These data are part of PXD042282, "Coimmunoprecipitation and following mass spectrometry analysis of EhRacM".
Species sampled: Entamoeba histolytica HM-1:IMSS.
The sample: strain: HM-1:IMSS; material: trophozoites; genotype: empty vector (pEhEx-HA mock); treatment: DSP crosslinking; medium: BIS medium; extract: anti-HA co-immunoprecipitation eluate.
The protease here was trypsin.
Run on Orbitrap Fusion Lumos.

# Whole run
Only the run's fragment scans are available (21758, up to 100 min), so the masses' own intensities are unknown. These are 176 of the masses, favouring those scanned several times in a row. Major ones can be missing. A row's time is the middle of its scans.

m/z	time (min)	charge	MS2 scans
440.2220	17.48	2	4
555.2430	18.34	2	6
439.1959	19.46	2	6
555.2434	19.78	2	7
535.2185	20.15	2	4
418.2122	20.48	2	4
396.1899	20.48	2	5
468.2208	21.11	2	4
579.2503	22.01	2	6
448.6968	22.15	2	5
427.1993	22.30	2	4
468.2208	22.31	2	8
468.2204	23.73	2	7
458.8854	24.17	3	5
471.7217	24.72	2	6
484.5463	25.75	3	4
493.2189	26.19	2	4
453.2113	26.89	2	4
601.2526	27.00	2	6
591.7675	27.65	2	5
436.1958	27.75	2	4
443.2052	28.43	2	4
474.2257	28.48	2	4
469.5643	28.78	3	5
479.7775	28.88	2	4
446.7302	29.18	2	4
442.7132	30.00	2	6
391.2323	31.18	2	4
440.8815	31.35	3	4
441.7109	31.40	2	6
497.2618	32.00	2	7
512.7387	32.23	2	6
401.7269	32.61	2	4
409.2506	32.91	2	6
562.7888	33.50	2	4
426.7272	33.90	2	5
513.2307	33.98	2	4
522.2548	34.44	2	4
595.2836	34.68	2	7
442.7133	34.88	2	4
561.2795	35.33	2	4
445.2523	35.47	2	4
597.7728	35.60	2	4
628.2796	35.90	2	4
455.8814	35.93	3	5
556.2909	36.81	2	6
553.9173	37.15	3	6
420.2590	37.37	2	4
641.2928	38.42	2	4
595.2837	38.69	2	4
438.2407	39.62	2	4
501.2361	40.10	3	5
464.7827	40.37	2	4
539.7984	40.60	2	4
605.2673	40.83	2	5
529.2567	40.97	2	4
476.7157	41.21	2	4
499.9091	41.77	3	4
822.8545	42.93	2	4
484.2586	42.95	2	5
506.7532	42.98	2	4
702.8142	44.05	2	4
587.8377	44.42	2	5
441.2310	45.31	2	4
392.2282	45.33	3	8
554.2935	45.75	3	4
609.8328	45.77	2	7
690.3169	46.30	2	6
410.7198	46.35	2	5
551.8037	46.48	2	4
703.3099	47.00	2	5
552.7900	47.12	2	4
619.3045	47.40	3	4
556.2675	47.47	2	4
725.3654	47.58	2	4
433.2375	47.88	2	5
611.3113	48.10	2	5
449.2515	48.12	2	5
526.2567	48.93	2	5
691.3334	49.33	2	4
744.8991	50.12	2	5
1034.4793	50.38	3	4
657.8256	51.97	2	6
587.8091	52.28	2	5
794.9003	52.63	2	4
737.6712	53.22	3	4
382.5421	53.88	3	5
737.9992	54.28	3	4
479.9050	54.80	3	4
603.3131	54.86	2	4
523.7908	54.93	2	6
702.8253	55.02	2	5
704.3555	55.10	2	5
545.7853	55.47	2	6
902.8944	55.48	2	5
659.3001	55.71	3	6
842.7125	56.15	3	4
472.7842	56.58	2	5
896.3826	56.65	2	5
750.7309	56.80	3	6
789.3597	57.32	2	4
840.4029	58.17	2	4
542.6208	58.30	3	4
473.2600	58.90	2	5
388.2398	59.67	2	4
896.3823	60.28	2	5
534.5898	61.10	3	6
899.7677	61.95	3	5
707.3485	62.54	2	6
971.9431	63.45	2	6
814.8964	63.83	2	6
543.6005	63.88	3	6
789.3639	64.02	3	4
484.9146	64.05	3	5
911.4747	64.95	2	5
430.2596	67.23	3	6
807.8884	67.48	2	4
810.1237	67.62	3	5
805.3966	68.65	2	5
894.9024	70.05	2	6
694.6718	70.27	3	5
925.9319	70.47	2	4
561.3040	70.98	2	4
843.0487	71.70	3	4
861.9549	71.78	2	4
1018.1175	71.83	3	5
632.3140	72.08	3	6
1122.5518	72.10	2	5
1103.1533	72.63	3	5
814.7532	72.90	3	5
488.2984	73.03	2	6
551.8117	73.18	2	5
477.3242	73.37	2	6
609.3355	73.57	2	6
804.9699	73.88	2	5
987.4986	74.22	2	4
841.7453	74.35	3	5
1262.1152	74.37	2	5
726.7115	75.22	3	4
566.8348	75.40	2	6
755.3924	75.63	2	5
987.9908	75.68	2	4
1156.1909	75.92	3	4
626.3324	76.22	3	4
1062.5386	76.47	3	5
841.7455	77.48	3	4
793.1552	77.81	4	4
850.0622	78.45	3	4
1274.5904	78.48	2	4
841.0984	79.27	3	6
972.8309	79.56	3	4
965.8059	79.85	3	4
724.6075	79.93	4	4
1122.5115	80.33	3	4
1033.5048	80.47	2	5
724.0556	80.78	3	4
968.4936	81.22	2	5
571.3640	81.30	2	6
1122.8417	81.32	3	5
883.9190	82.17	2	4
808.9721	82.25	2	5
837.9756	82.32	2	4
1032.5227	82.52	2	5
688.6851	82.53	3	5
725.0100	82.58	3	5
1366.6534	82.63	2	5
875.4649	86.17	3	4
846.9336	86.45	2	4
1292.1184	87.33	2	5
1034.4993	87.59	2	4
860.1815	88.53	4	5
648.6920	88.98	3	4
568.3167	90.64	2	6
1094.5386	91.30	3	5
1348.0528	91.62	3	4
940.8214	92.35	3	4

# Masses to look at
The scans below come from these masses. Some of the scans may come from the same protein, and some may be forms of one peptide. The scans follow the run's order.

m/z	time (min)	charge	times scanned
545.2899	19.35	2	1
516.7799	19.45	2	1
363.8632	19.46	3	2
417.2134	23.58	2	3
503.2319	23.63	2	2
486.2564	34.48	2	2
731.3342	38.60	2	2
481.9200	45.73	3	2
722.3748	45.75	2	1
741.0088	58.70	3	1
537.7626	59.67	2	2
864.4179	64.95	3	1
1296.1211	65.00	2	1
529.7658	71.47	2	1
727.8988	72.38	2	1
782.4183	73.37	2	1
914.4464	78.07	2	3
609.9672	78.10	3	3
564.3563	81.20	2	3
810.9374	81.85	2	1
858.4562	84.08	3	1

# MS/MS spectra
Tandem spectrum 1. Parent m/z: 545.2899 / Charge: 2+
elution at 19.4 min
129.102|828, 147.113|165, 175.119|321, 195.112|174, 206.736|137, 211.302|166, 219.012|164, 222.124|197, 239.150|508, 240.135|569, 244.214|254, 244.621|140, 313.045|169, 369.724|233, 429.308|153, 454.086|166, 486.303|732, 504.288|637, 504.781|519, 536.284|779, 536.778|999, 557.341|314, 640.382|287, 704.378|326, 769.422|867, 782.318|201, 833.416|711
Annotated peaks: 175.119 is y1 +R; 486.303 is y4 +PIT; 557.341 is y5 +A; 704.378 is y6 +M[Oxidation]; 833.416 is y7 +E; 640.382 is y6-CH4SO; 769.422 is y7-CH4SO; 239.150 is b2-H2O; 240.135 is b2-NH3; 536.284 is precursor-H2O(2+); 536.778 is precursor-NH3(2+)
Proposed peptides:
  QKEM[Oxidation]APITR (confidence 0.99)

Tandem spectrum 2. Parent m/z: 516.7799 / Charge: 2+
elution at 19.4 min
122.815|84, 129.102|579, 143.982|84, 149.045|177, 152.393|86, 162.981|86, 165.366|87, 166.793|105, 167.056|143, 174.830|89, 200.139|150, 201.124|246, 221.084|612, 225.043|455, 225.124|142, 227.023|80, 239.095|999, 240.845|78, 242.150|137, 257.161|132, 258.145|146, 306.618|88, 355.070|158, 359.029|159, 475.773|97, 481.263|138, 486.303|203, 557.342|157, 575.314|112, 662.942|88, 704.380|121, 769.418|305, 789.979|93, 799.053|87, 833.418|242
Annotated peaks: 486.303 is y4; 557.342 is y5 +A; 704.380 is y6 +M[Oxidation]; 833.418 is y7 +E; 481.263 is y8(2+) +K; 200.139 is b2 +AK; 769.418 is y7-CH4SO
Proposed peptides:
  AKEM[Oxidation]APITR (confidence 0.90)

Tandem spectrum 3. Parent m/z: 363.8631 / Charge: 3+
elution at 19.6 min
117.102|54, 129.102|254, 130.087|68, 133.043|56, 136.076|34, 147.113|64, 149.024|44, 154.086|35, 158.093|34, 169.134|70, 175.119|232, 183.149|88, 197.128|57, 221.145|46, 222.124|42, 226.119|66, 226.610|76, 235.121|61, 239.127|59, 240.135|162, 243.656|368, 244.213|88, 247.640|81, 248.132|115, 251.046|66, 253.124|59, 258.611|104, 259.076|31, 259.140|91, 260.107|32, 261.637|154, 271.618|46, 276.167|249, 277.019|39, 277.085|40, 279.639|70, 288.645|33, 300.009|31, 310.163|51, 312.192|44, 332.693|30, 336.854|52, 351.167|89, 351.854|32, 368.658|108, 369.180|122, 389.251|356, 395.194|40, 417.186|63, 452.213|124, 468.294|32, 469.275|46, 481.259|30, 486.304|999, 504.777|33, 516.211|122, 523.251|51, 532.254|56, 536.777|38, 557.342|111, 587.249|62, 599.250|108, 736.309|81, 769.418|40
Same neutral mass as scan 1, at another charge and at about the same time. The peaks in common include scan 1's y1, y4 and y5.
Annotated peaks: 175.119 is y1 +R; 276.167 is y2 +T; 389.251 is y3 +I; 486.304 is y4 +P; 243.656 is y4(2+); 557.342 is y5 +A; 481.259 is y8(2+) +KEM[Oxidation]; 351.167 is b6(2+); 158.093 is y1-NH3; 259.140 is y2-NH3; 468.294 is y4-H2O; 469.275 is y4-NH3; 769.418 is y7-CH4SO; 240.135 is b2-NH3; 369.180 is b3-NH3; 516.211 is b4-NH3; 258.611 is b4-NH3(2+); 587.249 is b5-NH3; 259.076 is int(EM[Oxidation]-H2O); 277.085 is int(EM[Oxidation]); 312.192 is int(PIT)
Proposed peptides:
  QKEM[Oxidation]APITR (confidence 0.99)

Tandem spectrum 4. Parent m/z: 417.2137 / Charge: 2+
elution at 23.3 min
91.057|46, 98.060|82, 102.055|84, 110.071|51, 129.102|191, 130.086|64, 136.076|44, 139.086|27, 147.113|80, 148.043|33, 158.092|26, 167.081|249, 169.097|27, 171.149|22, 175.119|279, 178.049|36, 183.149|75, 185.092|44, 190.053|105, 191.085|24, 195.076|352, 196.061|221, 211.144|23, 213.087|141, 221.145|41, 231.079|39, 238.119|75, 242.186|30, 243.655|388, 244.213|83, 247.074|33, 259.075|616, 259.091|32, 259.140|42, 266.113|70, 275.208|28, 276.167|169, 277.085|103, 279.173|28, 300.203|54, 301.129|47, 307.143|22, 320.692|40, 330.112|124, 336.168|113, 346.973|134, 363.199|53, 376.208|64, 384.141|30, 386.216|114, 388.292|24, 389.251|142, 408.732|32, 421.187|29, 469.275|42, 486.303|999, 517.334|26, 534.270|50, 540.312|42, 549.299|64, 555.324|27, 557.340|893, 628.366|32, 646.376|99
Compared with scan 1, the neutral mass is about 256.15 Da lighter. Shared peaks include that scan's y1, y4 and y5.
Annotated peaks: 175.119 is y1 +R; 276.167 is y2 +T; 389.251 is y3 +I; 486.303 is y4 +P; 243.655 is y4(2+); 557.340 is y5 +A; 279.173 is y5(2+); 277.085 is b2 +EM[Oxidation]; 158.092 is y1-NH3; 259.140 is y2-NH3; 469.275 is y4-NH3; 540.312 is y5-NH3; 213.087 is b2-CH4SO; 259.075 is b2-H2O; 330.112 is b3-H2O; 102.055 is a1; 169.097 is int(AP); 183.149 is int(PI-CO); 211.144 is int(PI)
Proposed peptides:
  EM[Oxidation]APITR (confidence 0.99)

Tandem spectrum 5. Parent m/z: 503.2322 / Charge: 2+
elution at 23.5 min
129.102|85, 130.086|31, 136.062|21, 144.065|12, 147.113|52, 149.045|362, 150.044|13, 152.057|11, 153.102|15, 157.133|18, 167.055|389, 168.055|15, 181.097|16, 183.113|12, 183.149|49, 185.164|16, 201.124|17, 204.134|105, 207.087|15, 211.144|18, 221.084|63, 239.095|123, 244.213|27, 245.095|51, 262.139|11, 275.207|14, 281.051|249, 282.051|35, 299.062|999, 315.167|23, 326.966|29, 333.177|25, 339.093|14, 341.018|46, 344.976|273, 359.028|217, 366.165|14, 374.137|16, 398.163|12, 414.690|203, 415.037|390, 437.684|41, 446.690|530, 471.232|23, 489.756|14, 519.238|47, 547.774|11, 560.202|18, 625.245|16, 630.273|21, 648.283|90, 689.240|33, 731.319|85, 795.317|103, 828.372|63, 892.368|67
Annotated peaks: 147.113 is y1 +K; 204.134 is y2 +G; 333.177 is y3 +E; 519.238 is y5 +GE; 648.283 is y6 +E; 795.317 is y7 +M[Oxidation]; 398.163 is y7(2+); 892.368 is y8 +P; 446.690 is y8(2+); 211.144 is b2 +LP; 129.102 is y1-H2O; 130.086 is y1-NH3; 315.167 is y3-H2O; 630.273 is y6-H2O; 731.319 is y7-CH4SO; 366.165 is y7-CH4SO(2+); 828.372 is y8-CH4SO; 414.690 is y8-CH4SO(2+); 437.684 is y8-H2O(2+); 183.149 is a2; 471.232 is precursor-CH4SO(2+); 374.137 is int(PM[Oxidation]E); 560.202 is int(PM[Oxidation]EGE); 689.240 is int(PM[Oxidation]EGEE)
Proposed peptides:
  LPM[Oxidation]EGEEGK (confidence 0.99)

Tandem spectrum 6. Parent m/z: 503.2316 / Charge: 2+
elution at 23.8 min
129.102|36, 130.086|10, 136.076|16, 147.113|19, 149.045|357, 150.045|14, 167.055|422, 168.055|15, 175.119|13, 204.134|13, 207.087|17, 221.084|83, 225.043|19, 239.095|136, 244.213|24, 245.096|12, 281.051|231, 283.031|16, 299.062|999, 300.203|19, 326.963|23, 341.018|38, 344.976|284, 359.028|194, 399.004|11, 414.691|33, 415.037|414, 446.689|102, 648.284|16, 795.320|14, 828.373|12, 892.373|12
Same precursor as scan 5 and at about the same time. Shared peaks include that scan's y1, y2, y6, y7, y8 and y8(2+).
Annotated peaks: 147.113 is y1 +K; 204.134 is y2 +G; 648.284 is y6; 795.320 is y7 +M[Oxidation]; 892.373 is y8 +P; 446.689 is y8(2+); 129.102 is y1-H2O; 130.086 is y1-NH3; 828.373 is y8-CH4SO; 414.691 is y8-CH4SO(2+)
Proposed peptides:
  LPM[Oxidation]EGEEGK (confidence 0.90)

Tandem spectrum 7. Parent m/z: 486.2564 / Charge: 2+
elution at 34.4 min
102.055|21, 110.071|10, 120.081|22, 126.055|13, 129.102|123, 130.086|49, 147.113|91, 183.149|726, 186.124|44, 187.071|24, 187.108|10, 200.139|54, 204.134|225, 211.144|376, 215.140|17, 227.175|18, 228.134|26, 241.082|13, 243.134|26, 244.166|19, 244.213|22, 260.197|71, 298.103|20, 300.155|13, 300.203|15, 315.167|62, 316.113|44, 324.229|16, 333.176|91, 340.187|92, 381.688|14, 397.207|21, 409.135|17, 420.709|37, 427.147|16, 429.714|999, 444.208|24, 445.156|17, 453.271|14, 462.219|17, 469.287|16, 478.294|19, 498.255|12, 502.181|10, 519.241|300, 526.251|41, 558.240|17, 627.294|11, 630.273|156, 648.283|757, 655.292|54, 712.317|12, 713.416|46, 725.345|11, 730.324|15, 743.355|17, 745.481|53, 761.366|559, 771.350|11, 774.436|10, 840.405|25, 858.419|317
Annotated peaks: 147.113 is y1 +K; 204.134 is y2 +G; 333.176 is y3 +E; 462.219 is y4 +E; 519.241 is y5 +G; 648.283 is y6 +E; 761.366 is y7 +I; 858.419 is y8 +P; 429.714 is y8(2+); 211.144 is b2 +LP; 324.229 is b3 +I; 453.271 is b4 +E; 129.102 is y1-H2O; 130.086 is y1-NH3; 186.124 is y2-H2O; 187.108 is y2-NH3; 315.167 is y3-H2O; 444.208 is y4-H2O; 630.273 is y6-H2O; 743.355 is y7-H2O; 840.405 is y8-H2O; 420.709 is y8-H2O(2+); 183.149 is a2; 187.071 is int(EG); 215.140 is int(IE-CO); 243.134 is int(IE); 298.103 is int(EGE-H2O); 300.155 is int(IEG); 316.113 is int(EGE); 340.187 is int(PIE); 397.207 is int(PIEG); 445.156 is int(EGEE); 526.251 is int(PIEGE); 655.292 is int(PIEGEE); 102.055 is immonium E
Proposed peptides:
  LPIEGEEGK (confidence 0.99)

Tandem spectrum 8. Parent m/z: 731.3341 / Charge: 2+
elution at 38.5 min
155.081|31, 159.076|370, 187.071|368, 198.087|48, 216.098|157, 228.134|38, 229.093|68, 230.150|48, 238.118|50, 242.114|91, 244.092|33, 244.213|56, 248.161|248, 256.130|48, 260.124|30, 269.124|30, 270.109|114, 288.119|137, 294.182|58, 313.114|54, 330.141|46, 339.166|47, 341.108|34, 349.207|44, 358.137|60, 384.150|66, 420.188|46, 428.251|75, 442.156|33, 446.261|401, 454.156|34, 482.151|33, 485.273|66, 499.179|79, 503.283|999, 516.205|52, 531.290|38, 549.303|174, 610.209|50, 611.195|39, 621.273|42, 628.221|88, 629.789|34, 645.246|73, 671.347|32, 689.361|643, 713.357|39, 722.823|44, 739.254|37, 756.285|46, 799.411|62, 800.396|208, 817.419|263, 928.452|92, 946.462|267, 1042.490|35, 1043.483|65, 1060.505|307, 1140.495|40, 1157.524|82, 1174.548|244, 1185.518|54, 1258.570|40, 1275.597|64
Annotated peaks: 248.161 is y2 +TK; 349.207 is y3 +T; 446.261 is y4 +P; 503.283 is y5 +G; 689.361 is y6 +W; 817.419 is y7 +Q; 946.462 is y8 +E; 1060.505 is y9 +N; 1174.548 is y10 +N; 1275.597 is y11 +T; 187.071 is b2 +DA; 288.119 is b3 +T; 516.205 is b5 +NN; 645.246 is b6 +E; 230.150 is y2-H2O; 428.251 is y4-H2O; 485.273 is y5-H2O; 671.347 is y6-H2O; 799.411 is y7-H2O; 800.396 is y7-NH3; 928.452 is y8-H2O; 1042.490 is y9-H2O; 1043.483 is y9-NH3; 1157.524 is y10-NH3; 1258.570 is y11-NH3; 629.789 is y11-NH3(2+); 270.109 is b3-H2O; 384.150 is b4-H2O; 499.179 is b5-NH3; 628.221 is b6-NH3; 756.285 is b7-NH3; 159.076 is a2; 260.124 is a3; 722.823 is precursor-NH3(2+); 155.081 is int(GP); 198.087 is int(TN-H2O); 216.098 is int(TN); 229.093 is int(NN); 238.118 is int(GPT-H2O); 244.092 is int(NE); 256.130 is int(GPT); 330.141 is int(TNN); 358.137 is int(NNE)
Proposed peptides:
  DATNNEQWGPTTK (confidence 0.99)

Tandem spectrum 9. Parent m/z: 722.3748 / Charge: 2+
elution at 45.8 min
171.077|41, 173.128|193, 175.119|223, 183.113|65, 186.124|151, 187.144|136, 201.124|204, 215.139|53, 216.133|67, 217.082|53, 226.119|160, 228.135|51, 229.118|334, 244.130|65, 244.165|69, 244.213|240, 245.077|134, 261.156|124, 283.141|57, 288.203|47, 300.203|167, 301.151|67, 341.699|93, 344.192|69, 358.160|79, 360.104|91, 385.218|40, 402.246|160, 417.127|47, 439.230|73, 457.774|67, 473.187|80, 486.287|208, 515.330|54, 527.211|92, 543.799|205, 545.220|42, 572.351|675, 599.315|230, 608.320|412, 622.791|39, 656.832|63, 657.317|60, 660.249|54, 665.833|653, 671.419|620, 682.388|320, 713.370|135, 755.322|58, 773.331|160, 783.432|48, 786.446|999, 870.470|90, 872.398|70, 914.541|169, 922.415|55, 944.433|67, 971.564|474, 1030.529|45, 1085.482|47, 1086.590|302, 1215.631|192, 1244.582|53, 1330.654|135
Annotated peaks: 175.119 is y1 +R; 288.203 is y2 +I; 402.246 is y3 +N; 515.330 is y4 +I; 572.351 is y5 +G; 671.419 is y6 +V; 786.446 is y7 +D; 914.541 is y8 +K; 457.774 is y8(2+); 971.564 is y9 +G; 486.287 is y9(2+); 1086.590 is y10 +D; 543.799 is y10(2+); 1215.631 is y11 +E; 608.320 is y11(2+); 1330.654 is y12 +D; 665.833 is y12(2+); 229.118 is b2 +ID; 358.160 is b3 +E; 473.187 is b4 +D; 773.331 is b7 +GKD; 872.398 is b8 +V; 385.218 is y3-NH3; 599.315 is y11-H2O(2+); 656.832 is y12-H2O(2+); 657.317 is y12-NH3(2+); 755.322 is b7-H2O; 201.124 is a2; 713.370 is precursor-H2O(2+); 186.124 is int(GK); 216.133 is int(KD-CO); 217.082 is int(DE-CO); 228.135 is int(IN); 244.130 is int(KD); 245.077 is int(DE); 301.151 is int(DGK); 360.104 is int(DED); 417.127 is int(DEDG)
Proposed peptides:
  IDEDGKDVGINIR (confidence 0.99)

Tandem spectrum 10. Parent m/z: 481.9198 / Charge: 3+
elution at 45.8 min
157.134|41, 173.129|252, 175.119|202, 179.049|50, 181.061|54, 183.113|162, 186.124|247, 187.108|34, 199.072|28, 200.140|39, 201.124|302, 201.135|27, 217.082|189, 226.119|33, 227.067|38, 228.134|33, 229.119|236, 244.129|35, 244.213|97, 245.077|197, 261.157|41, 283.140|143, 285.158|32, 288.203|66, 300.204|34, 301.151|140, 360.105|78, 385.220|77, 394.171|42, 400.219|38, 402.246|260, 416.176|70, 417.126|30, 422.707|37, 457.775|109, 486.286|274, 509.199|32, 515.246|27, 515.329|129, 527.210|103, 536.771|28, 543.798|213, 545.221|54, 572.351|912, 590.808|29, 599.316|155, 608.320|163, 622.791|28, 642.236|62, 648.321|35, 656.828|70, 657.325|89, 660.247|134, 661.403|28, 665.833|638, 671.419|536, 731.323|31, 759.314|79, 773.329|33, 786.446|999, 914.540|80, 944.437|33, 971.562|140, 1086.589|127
The same neutral mass as scan 9, in a different charge state and at about the same time. The peaks in common include that scan's y8, y8(2+), y9, y9(2+), y10, y10(2+), y11(2+) and y12(2+).
Annotated peaks: 175.119 is y1 +R; 288.203 is y2 +I; 402.246 is y3 +N; 515.329 is y4 +I; 572.351 is y5 +G; 671.419 is y6 +V; 786.446 is y7 +D; 914.540 is y8 +K; 457.775 is y8(2+); 971.562 is y9 +G; 486.286 is y9(2+); 1086.589 is y10 +D; 543.798 is y10(2+); 608.320 is y11(2+) +E; 665.833 is y12(2+) +D; 229.119 is b2 +ID; 773.329 is b7; 385.220 is y3-NH3; 599.316 is y11-H2O(2+); 656.828 is y12-H2O(2+); 657.325 is y12-NH3(2+); 201.124 is a2; 186.124 is int(GK); 200.140 is int(IN-CO); 217.082 is int(DE-CO); 227.067 is int(DE-H2O); 228.134 is int(IN); 244.129 is int(KD); 245.077 is int(DE); 285.158 is int(GIN); 301.151 is int(DGK); 360.105 is int(DED); 400.219 is int(GKDV); 416.176 is int(DGKD); 417.126 is int(DEDG)
Proposed peptides:
  IDEDGKDVGINIR (confidence 0.99)

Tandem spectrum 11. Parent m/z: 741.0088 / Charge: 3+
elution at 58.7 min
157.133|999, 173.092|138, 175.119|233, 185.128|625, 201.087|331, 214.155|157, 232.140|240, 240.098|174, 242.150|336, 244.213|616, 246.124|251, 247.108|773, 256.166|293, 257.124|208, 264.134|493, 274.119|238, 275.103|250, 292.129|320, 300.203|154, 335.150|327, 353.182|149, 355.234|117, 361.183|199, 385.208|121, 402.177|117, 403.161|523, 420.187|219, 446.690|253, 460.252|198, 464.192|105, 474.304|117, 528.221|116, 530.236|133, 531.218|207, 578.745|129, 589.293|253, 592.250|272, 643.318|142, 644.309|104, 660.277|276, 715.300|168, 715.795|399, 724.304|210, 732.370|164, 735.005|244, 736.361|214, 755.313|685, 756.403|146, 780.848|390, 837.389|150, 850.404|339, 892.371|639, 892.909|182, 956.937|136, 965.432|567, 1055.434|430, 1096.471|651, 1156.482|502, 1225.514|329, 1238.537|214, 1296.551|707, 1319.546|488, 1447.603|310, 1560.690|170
Annotated peaks: 175.119 is y1 +R; 335.150 is y2 +C[Carbamidomethyl]; 464.192 is y3 +E; 592.250 is y4 +Q; 755.313 is y5 +Y; 892.371 is y6 +H; 446.690 is y6(2+); 1055.434 is y7 +Y; 528.221 is y7(2+); 1156.482 is y8 +T; 578.745 is y8(2+); 1319.546 is y9 +Y; 660.277 is y9(2+); 1447.603 is y10 +Q; 724.304 is y10(2+); 1560.690 is y11 +I; 780.848 is y11(2+); 837.389 is y12(2+) +I; 292.129 is b2 +QY; 420.187 is b3 +Q; 715.300 is y10-H2O(2+); 715.795 is y10-NH3(2+); 892.909 is y13-NH3(2+); 956.937 is y14-NH3(2+); 274.119 is b2-H2O; 275.103 is b2-NH3; 402.177 is b3-H2O; 403.161 is b3-NH3; 530.236 is b4-H2O; 531.218 is b4-NH3; 643.318 is b5-H2O; 644.309 is b5-NH3; 756.403 is b6-H2O; 264.134 is a2; 735.005 is precursor-H2O(3+); 214.155 is int(QI-CO); 242.150 is int(QI); 257.124 is int(QQ); 355.234 is int(QII)
Proposed peptides:
  QYQQIIQYTYHYQEC[Carbamidomethyl]R (confidence 0.99)
Looks chimeric with: AIAEMDNFEVEGR (2+), giving 185.128 is b2; 232.140 is y2; 256.166 is b3; 361.183 is y3; 385.208 is b4; 460.252 is y4; 589.293 is y5; 736.361 is y6; 850.404 is y7; 965.432 is y8; 1096.471 is y9; 1225.514 is y10; 1296.551 is y11

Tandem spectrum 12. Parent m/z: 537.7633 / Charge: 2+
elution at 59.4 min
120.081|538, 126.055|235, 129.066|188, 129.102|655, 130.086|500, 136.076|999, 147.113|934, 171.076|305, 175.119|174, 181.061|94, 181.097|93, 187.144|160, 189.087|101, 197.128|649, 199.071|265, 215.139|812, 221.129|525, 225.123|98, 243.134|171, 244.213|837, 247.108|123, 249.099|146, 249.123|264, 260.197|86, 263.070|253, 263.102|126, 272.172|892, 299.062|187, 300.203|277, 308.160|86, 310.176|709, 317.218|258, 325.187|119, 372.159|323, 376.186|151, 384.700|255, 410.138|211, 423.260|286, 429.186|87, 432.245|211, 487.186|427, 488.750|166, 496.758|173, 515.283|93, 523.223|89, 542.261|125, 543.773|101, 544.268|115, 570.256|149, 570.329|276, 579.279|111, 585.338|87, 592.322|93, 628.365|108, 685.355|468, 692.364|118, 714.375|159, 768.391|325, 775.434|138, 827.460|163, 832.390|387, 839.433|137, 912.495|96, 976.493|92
Annotated peaks: 147.113 is y1 +K; 310.176 is y2 +Y; 423.260 is y3 +L; 570.329 is y4 +F; 685.355 is y5 +D; 832.390 is y6 +M[Oxidation]; 243.134 is b2 +EI; 129.102 is y1-H2O; 130.086 is y1-NH3; 768.391 is y6-CH4SO; 225.123 is b2-H2O; 372.159 is b3-H2O; 487.186 is b4-H2O; 215.139 is a2; 376.186 is int(DFL); 410.138 is int(M[Oxidation]DF); 523.223 is int(IM[Oxidation]DF); 120.081 is immonium F; 136.076 is immonium Y
Proposed peptides:
  EIM[Oxidation]DFLYK (confidence 0.99)

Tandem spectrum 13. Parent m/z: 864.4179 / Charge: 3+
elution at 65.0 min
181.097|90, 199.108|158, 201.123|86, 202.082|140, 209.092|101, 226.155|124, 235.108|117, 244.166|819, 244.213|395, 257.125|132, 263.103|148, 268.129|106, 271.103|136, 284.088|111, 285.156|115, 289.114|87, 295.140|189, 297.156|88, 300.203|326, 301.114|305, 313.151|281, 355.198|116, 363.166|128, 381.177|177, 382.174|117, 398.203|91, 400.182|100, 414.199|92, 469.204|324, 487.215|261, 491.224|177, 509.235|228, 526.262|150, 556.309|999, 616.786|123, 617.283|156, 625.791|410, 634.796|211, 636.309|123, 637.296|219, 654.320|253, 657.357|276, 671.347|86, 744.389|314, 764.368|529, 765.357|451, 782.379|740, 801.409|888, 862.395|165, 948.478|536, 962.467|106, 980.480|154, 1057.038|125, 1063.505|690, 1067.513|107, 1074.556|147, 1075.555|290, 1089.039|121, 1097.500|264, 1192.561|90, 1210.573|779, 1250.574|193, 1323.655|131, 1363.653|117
Annotated peaks: 244.166 is y2 +PK; 556.309 is y5 +PSQ; 657.357 is y6 +T; 744.389 is y7 +S; 801.409 is y8 +G; 948.478 is y9 +F; 1063.505 is y10 +D; 1210.573 is y11 +F; 1323.655 is y12 +L; 297.156 is b3 +QPA; 398.203 is b4 +T; 526.262 is b5 +Q; 654.320 is b6 +Q; 782.379 is b7 +Q; 980.480 is b9 +PT; 1067.513 is b10 +S; 226.155 is y2-H2O; 355.198 is y3-NH3; 1192.561 is y11-H2O; 209.092 is b2-NH3; 381.177 is b4-NH3; 509.235 is b5-NH3; 636.309 is b6-H2O; 637.296 is b6-NH3; 764.368 is b7-H2O; 765.357 is b7-NH3; 962.467 is b9-H2O; 1250.574 is b12-H2O; 1363.653 is b13-H2O; 181.097 is int(PT-H2O); 199.108 is int(PT); 201.123 is int(SL); 202.082 is int(SN); 235.108 is int(FD-CO); 257.125 is int(QQ); 263.103 is int(FD); 271.103 is int(SNS-H2O); 289.114 is int(SNS); 295.140 is int(PSQ-H2O); 313.151 is int(PSQ); 400.182 is int(PTSN); 414.199 is int(QPTS); 487.215 is int(PTSNS)
Proposed peptides:
  QPATQQQPTSNSLFDFGSTPSQPK (confidence 0.99)

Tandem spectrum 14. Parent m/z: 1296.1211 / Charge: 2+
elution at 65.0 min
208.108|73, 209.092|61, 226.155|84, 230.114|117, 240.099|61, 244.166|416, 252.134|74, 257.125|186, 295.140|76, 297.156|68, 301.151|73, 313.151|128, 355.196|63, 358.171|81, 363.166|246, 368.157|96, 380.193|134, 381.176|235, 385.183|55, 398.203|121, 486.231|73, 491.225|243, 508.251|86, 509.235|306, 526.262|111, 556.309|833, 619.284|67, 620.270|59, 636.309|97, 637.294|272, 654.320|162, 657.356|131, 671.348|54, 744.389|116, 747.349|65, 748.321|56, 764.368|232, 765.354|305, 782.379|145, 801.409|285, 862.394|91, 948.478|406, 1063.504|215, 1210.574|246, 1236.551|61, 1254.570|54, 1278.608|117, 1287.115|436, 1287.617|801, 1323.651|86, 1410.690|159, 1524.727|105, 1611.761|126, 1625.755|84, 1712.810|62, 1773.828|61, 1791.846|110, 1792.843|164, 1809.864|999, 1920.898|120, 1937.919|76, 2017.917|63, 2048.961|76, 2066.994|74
The same neutral mass as scan 13, at another charge and at about the same time. Shared peaks include scan 13's y5, y6, y7, y8, y9, y10, y11 and y12.
Annotated peaks: 244.166 is y2 +PK; 556.309 is y5 +PSQ; 657.356 is y6 +T; 744.389 is y7 +S; 801.409 is y8 +G; 948.478 is y9 +F; 1063.504 is y10 +D; 1210.574 is y11 +F; 1323.651 is y12 +L; 1410.690 is y13 +S; 1524.727 is y14 +N; 1611.761 is y15 +S; 1712.810 is y16 +T; 1809.864 is y17 +P; 1937.919 is y18 +Q; 297.156 is b3 +QPA; 398.203 is b4 +T; 526.262 is b5 +Q; 654.320 is b6 +Q; 782.379 is b7 +Q; 226.155 is y2-H2O; 355.196 is y3-NH3; 1791.846 is y17-H2O; 1792.843 is y17-NH3; 1920.898 is y18-NH3; 2048.961 is y19-NH3; 208.108 is b2-H2O; 209.092 is b2-NH3; 380.193 is b4-H2O; 381.176 is b4-NH3; 508.251 is b5-H2O; 509.235 is b5-NH3; 636.309 is b6-H2O; 637.294 is b6-NH3; 764.368 is b7-H2O; 765.354 is b7-NH3; 1625.755 is b15-H2O; 2017.917 is b19-H2O; 1287.115 is precursor-H2O(2+); 1287.617 is precursor-NH3(2+); 230.114 is int(TQ); 257.125 is int(QQ); 295.140 is int(PSQ-H2O); 301.151 is int(ATQ); 313.151 is int(PSQ); 358.171 is int(TQQ); 385.183 is int(QQQ); 486.231 is int(TQQQ)
Proposed peptides:
  QPATQQQPTSNSLFDFGSTPSQPK (confidence 0.99)

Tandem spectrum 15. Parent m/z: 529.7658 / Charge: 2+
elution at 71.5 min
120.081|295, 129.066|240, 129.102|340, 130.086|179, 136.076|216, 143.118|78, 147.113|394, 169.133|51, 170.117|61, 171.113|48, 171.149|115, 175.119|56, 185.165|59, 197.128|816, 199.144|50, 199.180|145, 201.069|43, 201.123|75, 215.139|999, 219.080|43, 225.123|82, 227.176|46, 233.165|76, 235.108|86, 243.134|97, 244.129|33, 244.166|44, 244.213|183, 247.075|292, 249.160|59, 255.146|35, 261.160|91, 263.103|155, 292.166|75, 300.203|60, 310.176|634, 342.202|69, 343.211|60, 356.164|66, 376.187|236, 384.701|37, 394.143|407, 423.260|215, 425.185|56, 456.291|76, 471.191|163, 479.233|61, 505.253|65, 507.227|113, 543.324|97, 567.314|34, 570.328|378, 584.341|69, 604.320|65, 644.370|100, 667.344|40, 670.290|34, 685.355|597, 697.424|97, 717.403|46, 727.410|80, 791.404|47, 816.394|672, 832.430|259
Against scan 12, the neutral mass is about 15.99 Da lighter. Recurring here: that scan's b2, y1, y2, y3, y4 and y5. Moved by the same mass: scan 12's y6 to 816.394.
Annotated peaks: 147.113 is y1 +K; 310.176 is y2 +Y; 423.260 is y3 +L; 570.328 is y4 +F; 685.355 is y5 +D; 816.394 is y6 +M; 243.134 is b2 +EI; 129.102 is y1-H2O; 130.086 is y1-NH3; 292.166 is y2-H2O; 667.344 is y5-H2O; 225.123 is b2-H2O; 356.164 is b3-H2O; 471.191 is b4-H2O; 215.139 is a2; 219.080 is int(MD-CO); 233.165 is int(FL-CO); 235.108 is int(DF-CO); 247.075 is int(MD); 261.160 is int(FL); 263.103 is int(DF); 376.187 is int(DFL); 394.143 is int(MDF); 507.227 is int(IMDF); 120.081 is immonium F; 136.076 is immonium Y
Proposed peptides:
  EIMDFLYK (confidence 0.99)

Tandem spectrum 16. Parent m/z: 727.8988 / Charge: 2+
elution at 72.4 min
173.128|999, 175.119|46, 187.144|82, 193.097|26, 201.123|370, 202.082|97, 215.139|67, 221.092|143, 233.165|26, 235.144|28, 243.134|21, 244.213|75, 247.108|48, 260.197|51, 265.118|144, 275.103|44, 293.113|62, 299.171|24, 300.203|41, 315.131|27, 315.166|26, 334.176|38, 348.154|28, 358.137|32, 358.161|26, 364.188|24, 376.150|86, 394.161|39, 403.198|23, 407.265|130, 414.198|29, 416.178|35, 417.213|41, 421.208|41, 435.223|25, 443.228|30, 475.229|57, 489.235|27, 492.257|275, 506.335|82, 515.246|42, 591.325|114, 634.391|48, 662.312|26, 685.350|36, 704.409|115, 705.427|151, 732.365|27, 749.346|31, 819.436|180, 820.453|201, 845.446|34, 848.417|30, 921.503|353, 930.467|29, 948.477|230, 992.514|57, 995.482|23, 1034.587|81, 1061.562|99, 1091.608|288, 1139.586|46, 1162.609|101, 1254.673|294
Annotated peaks: 260.197 is y2 +LK; 407.265 is y3 +F; 506.335 is y4 +V; 634.391 is y5 +Q; 705.427 is y6 +A; 820.453 is y7 +D; 921.503 is y8 +T; 1034.587 is y9 +L; 1091.608 is y10 +G; 1254.673 is y11 +Y; 201.123 is b2 +TV; 364.188 is b3 +Y; 421.208 is b4 +G; 403.198 is b4-H2O; 173.128 is a2; 187.144 is int(LT-CO); 193.097 is int(YG-CO); 215.139 is int(LT); 221.092 is int(YG); 299.171 is int(AQV); 315.131 is int(DAQ); 334.176 is int(YGL); 414.198 is int(DAQV); 416.178 is int(TDAQ); 435.223 is int(YGLT)
Proposed peptides:
  TVYGLTDAQVFLK (confidence 0.99)
Looks chimeric with: EYTLEDIVPGYR (2+), giving 175.119 is y1; 293.113 is b2; 394.161 is b3; 492.257 is y4; 591.325 is y5; 704.409 is y6; 819.436 is y7; 948.477 is y8; 1061.562 is y9; 1162.609 is y10

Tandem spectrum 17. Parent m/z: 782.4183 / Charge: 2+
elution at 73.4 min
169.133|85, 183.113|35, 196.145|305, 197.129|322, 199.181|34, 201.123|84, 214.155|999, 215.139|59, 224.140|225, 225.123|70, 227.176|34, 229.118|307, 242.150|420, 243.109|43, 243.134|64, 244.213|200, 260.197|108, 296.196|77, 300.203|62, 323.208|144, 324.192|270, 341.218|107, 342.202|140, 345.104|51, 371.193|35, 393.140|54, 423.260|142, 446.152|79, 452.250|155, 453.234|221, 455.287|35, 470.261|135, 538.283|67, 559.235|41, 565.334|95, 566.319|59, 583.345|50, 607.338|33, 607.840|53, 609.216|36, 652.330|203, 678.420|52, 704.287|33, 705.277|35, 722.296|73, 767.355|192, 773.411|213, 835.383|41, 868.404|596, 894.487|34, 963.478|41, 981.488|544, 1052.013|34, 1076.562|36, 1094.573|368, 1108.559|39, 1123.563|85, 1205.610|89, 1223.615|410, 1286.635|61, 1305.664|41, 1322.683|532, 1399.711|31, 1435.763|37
Annotated peaks: 260.197 is y2 +LK; 423.260 is y3 +Y; 538.283 is y4 +D; 652.330 is y5 +N; 767.355 is y6 +D; 868.404 is y7 +T; 981.488 is y8 +L; 1094.573 is y9 +L; 1223.615 is y10 +E; 1322.683 is y11 +V; 1435.763 is y12 +I; 242.150 is b2 +QI; 341.218 is b3 +V; 470.261 is b4 +E; 583.345 is b5 +L; 963.478 is y8-H2O; 1076.562 is y9-H2O; 1205.610 is y10-H2O; 1305.664 is y11-NH3; 224.140 is b2-H2O; 225.123 is b2-NH3; 323.208 is b3-H2O; 324.192 is b3-NH3; 452.250 is b4-H2O; 453.234 is b4-NH3; 565.334 is b5-H2O; 566.319 is b5-NH3; 678.420 is b6-H2O; 894.487 is b8-H2O; 1123.563 is b10-H2O; 1286.635 is b11-H2O; 1399.711 is b12-H2O; 214.155 is a2; 773.411 is precursor-H2O(2+); 197.129 is int(LT-H2O); 199.181 is int(LL-CO); 201.123 is int(VE-CO); 215.139 is int(LT); 227.176 is int(LL); 229.118 is int(VE); 243.134 is int(EL); 342.202 is int(IVE); 345.104 is int(DND); 393.140 is int(NDY); 446.152 is int(TDND); 455.287 is int(IVEL)
Proposed peptides:
  QIVELLTDNDYLK (confidence 0.99)

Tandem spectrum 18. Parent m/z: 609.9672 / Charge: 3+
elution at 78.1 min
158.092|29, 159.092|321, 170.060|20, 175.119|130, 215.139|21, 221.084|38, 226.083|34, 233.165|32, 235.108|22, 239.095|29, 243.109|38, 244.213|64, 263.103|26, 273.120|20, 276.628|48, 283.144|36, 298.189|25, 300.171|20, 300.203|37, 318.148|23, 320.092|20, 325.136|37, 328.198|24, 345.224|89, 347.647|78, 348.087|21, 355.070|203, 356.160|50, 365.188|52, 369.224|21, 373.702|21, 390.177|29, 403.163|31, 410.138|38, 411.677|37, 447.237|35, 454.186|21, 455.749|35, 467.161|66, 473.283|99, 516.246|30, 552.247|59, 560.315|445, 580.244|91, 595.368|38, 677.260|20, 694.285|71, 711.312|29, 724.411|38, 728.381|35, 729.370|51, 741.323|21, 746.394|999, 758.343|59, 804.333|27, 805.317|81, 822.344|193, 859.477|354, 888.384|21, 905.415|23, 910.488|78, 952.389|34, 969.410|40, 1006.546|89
Annotated peaks: 175.119 is y1 +R; 345.224 is y3 +GI; 473.283 is y4 +Q; 560.315 is y5 +S; 746.394 is y6 +W; 373.702 is y6(2+); 859.477 is y7 +I; 1006.546 is y8 +F; 263.103 is b2 +FD; 410.138 is b3 +M[Oxidation]; 467.161 is b4 +G; 580.244 is b5 +L; 694.285 is b6 +N; 822.344 is b7 +Q; 969.410 is b8 +F; 158.092 is y1-NH3; 328.198 is y3-NH3; 728.381 is y6-H2O; 729.370 is y6-NH3; 365.188 is y6-NH3(2+); 403.163 is b4-CH4SO; 516.246 is b5-CH4SO; 677.260 is b6-NH3; 758.343 is b7-CH4SO; 804.333 is b7-H2O; 805.317 is b7-NH3; 905.415 is b8-CH4SO; 952.389 is b8-NH3; 235.108 is a2; 552.247 is a5; 243.109 is int(NQ); 273.120 is int(SQG); 300.171 is int(IW); 318.148 is int(M[Oxidation]GL); 320.092 is int(DM[Oxidation]G); 390.177 is int(NQF); 447.237 is int(FIW); 159.092 is immonium W
Proposed peptides:
  FDM[Oxidation]GLNQFIWSQGIR (confidence 0.99)

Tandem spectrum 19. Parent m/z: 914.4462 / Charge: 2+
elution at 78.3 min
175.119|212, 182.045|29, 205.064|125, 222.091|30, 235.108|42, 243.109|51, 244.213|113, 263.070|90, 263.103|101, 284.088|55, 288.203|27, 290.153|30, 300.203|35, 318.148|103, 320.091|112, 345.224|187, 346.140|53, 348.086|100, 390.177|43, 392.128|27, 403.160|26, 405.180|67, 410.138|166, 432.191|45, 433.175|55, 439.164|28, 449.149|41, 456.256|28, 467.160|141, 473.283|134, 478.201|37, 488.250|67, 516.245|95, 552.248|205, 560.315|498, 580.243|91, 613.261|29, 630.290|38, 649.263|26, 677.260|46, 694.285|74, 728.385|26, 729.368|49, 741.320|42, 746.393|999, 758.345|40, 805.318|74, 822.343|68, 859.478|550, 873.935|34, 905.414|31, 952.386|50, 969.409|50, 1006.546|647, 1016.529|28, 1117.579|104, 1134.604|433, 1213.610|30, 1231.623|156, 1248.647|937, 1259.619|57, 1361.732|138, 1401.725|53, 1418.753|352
Same neutral mass as scan 18, in a different charge state and at about the same time. The peaks in common include scan 18's b8, y1, y3, y4, y5, y6, y7 and y8.
Annotated peaks: 175.119 is y1 +R; 288.203 is y2 +I; 345.224 is y3 +G; 473.283 is y4 +Q; 560.315 is y5 +S; 746.393 is y6 +W; 859.478 is y7 +I; 1006.546 is y8 +F; 1134.604 is y9 +Q; 1248.647 is y10 +N; 1361.732 is y11 +L; 1418.753 is y12 +G; 263.103 is b2 +FD; 410.138 is b3 +M[Oxidation]; 467.160 is b4 +G; 580.243 is b5 +L; 694.285 is b6 +N; 822.343 is b7 +Q; 969.409 is b8 +F; 456.256 is y4-NH3; 728.385 is y6-H2O; 729.368 is y6-NH3; 1117.579 is y9-NH3; 1231.623 is y10-NH3; 1401.725 is y12-NH3; 346.140 is b3-CH4SO; 392.128 is b3-H2O; 403.160 is b4-CH4SO; 449.149 is b4-H2O; 516.245 is b5-CH4SO; 630.290 is b6-CH4SO; 677.260 is b6-NH3; 758.345 is b7-CH4SO; 805.318 is b7-NH3; 905.414 is b8-CH4SO; 952.386 is b8-NH3; 235.108 is a2; 439.164 is a4; 552.248 is a5; 205.064 is int(M[Oxidation]G); 243.109 is int(NQ); 263.070 is int(DM[Oxidation]); 318.148 is int(M[Oxidation]GL); 320.091 is int(DM[Oxidation]G); 390.177 is int(NQF); 432.191 is int(M[Oxidation]GLN); 433.175 is int(DM[Oxidation]GL)
Proposed peptides:
  FDM[Oxidation]GLNQFIWSQGIR (confidence 0.99)

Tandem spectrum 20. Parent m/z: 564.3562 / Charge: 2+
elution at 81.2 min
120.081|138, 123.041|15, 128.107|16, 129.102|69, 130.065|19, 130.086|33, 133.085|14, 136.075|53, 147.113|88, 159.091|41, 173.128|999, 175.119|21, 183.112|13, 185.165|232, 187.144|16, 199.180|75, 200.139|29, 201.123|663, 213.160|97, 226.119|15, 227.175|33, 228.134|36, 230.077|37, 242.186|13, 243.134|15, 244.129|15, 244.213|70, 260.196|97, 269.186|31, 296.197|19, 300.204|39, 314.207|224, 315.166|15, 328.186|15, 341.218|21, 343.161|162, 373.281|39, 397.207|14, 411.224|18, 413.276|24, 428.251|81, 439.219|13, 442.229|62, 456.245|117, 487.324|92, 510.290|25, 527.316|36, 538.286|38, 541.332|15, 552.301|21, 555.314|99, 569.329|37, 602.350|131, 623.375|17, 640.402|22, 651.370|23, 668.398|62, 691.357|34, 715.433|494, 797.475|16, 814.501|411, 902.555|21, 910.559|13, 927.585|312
Annotated peaks: 147.113 is y1 +K; 260.196 is y2 +L; 373.281 is y3 +I; 487.324 is y4 +N; 602.350 is y5 +D; 715.433 is y6 +L; 814.501 is y7 +V; 927.585 is y8 +L; 201.123 is b2 +SL; 314.207 is b3 +L; 413.276 is b4 +V; 129.102 is y1-H2O; 130.086 is y1-NH3; 242.186 is y2-H2O; 797.475 is y7-NH3; 910.559 is y8-NH3; 183.112 is b2-H2O; 296.197 is b3-H2O; 623.375 is b6-H2O; 173.128 is a2; 185.165 is int(LV-CO); 199.180 is int(LL-CO); 200.139 is int(NI-CO); 213.160 is int(LV); 227.175 is int(LL); 228.134 is int(NI); 230.077 is int(DN); 341.218 is int(NIL); 343.161 is int(LDN); 456.245 is int(LDNI)
Proposed peptides:
  SLLVLDNILK (confidence 0.99)
Looks chimeric with: LDVNIISLIK (2+), giving 328.186 is b3; 442.229 is b4; 555.314 is b5; 668.398 is b6

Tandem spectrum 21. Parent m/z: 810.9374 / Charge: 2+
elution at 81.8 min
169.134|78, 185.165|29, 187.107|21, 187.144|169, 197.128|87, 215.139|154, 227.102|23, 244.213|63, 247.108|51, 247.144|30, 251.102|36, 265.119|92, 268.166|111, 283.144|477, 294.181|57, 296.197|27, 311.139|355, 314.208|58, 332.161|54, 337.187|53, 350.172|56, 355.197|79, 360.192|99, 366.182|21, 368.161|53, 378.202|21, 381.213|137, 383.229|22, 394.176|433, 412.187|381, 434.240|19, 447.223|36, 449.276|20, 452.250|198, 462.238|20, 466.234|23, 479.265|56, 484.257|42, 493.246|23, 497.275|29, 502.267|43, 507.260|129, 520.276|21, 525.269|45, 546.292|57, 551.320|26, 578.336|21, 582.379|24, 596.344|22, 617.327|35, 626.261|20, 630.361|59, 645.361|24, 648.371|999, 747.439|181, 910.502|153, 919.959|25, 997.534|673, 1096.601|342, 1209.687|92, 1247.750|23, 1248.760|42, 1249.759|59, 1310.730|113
Annotated peaks: 294.181 is y2 +FK; 381.213 is y3 +S; 452.250 is y4 +A; 551.320 is y5 +V; 648.371 is y6 +P; 747.439 is y7 +V; 910.502 is y8 +Y; 997.534 is y9 +S; 1096.601 is y10 +V; 1209.687 is y11 +L; 1310.730 is y12 +T; 311.139 is b2 +FY; 412.187 is b3 +T; 525.269 is b4 +L; 434.240 is y4-H2O; 630.361 is y6-H2O; 596.344 is y11-H2O(2+); 394.176 is b3-H2O; 507.260 is b4-H2O; 283.144 is a2; 497.275 is a4; 169.134 is int(VP-CO); 187.107 is int(VS); 187.144 is int(TL-CO); 197.128 is int(VP); 215.139 is int(TL); 247.108 is int(YT-H2O); 251.102 is int(SY); 265.119 is int(YT); 268.166 is int(PVA); 296.197 is int(VPV); 314.208 is int(TLV); 332.161 is int(VSY-H2O); 350.172 is int(VSY); 355.197 is int(PVAS); 360.192 is int(YVP); 378.202 is int(YTL); 447.223 is int(SYVP); 502.267 is int(PVASF)
Proposed peptides:
  FYTLVSYVPVASFK (confidence 0.99)

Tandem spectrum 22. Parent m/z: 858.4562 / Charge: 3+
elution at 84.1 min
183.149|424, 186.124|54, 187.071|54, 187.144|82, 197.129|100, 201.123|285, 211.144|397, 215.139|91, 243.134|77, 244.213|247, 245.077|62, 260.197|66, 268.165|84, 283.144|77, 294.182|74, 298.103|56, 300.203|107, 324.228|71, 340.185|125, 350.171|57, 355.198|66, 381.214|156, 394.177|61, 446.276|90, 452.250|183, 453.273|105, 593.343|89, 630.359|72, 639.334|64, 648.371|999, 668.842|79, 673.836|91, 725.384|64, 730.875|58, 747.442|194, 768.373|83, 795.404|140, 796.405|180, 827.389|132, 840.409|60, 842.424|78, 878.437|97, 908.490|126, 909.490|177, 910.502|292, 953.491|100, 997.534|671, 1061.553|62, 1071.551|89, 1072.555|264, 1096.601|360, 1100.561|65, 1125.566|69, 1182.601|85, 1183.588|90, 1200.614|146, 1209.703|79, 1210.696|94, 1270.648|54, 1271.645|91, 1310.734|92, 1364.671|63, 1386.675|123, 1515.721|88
Against scan 21, this peptide measures about 952.49 Da heavier. Recurring here: scan 21's y3, y4, y6, y7, y8, y9, y10 and y12. Shifted by that mass: that scan's b3 to 1364.671 (b12 here).
Annotated peaks: 294.182 is y2 +FK; 381.214 is y3 +S; 452.250 is y4 +A; 648.371 is y6 +PV; 747.442 is y7 +V; 910.502 is y8 +Y; 997.534 is y9 +S; 1096.601 is y10 +V; 1310.734 is y12 +TL; 1125.566 is y20(2+); 211.144 is b2 +LP; 324.228 is b3 +I; 453.273 is b4 +E; 639.334 is b6 +GE; 768.373 is b7 +E; 953.491 is b9 +GK; 1100.561 is b10 +F; 1364.671 is b12 +YT; 1061.553 is b19(2+); 630.359 is y6-H2O; 673.836 is b12-H2O(2+); 730.875 is b13-NH3(2+); 183.149 is a2; 186.124 is int(GK); 187.071 is int(EG); 187.144 is int(TL-CO); 197.129 is int(VP); 215.139 is int(TL); 243.134 is int(IE); 268.165 is int(PVA); 340.185 is int(PIE); 350.171 is int(VSY); 355.198 is int(PVAS)
Proposed peptides:
  LPIEGEEGKFYTLVSYVPVASFK (confidence 0.99)
Looks chimeric with: SLEDAQYISDFWLK (2+), giving 201.123 is b2; 260.197 is y2; 446.276 is y3; 593.343 is y4; 795.404 is y6; 908.490 is y7; 1071.551 is y8; 1270.648 is y10

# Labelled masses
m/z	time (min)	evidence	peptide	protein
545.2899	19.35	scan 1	QKEM[Oxidation]APITR	60S ribosomal protein L31, putative (C4LU13)
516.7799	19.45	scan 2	AKEM[Oxidation]APITR	a variant or close relative of 60S ribosomal protein L31, putative (C4LU13)
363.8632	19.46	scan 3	QKEM[Oxidation]APITR	60S ribosomal protein L31, putative (C4LU13)
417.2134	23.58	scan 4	EM[Oxidation]APITR	60S ribosomal protein L31, putative (C4LU13)
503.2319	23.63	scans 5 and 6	LPM[Oxidation]EGEEGK	a variant or close relative of 60S ribosomal protein L31, putative (C4LU13)
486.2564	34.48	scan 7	LPIEGEEGK	60S ribosomal protein L31, putative (C4LU13)
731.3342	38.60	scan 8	DATNNEQWGPTTK	ENTH domain-containing protein (C4LY23)
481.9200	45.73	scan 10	IDEDGKDVGINIR	ENTH domain-containing protein (C4LY23)
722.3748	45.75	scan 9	IDEDGKDVGINIR	ENTH domain-containing protein (C4LY23)
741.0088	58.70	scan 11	QYQQIIQYTYHYQEC[Carbamidomethyl]R	ENTH domain-containing protein (C4LY23)
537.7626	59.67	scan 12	EIM[Oxidation]DFLYK	ENTH domain-containing protein (C4LY23)
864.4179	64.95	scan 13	QPATQQQPTSNSLFDFGSTPSQPK	ENTH domain-containing protein (C4LY23)
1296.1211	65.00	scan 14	QPATQQQPTSNSLFDFGSTPSQPK	ENTH domain-containing protein (C4LY23)
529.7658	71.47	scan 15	EIMDFLYK	ENTH domain-containing protein (C4LY23)
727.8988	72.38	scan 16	TVYGLTDAQVFLK	ENTH domain-containing protein (C4LY23)
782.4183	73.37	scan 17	QIVELLTDNDYLK	ENTH domain-containing protein (C4LY23)
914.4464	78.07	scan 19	FDM[Oxidation]GLNQFIWSQGIR	60S ribosomal protein L31, putative (C4LU13)
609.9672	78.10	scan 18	FDM[Oxidation]GLNQFIWSQGIR	60S ribosomal protein L31, putative (C4LU13)
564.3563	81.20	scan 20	SLLVLDNILK	ENTH domain-containing protein (C4LY23)
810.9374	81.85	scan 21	FYTLVSYVPVASFK	60S ribosomal protein L31, putative (C4LU13)
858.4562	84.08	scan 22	LPIEGEEGKFYTLVSYVPVASFK	60S ribosomal protein L31, putative (C4LU13)

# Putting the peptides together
- Scans 1, 2, 3, 4, 5, 6, 7, 18, 19, 21 and 22: 8 peptides of 60S ribosomal protein L31, putative (EHI_068200, C4LU13) or of its close relatives.
- Scans 8, 9, 10, 11, 12, 13, 14, 15, 16, 17 and 20: 8 peptides of ENTH domain-containing protein (EHI_176980, C4LY23). These scans cover residues 11-60, 75-84, 110-122, 127-139 and 305-328 of its 423 residues.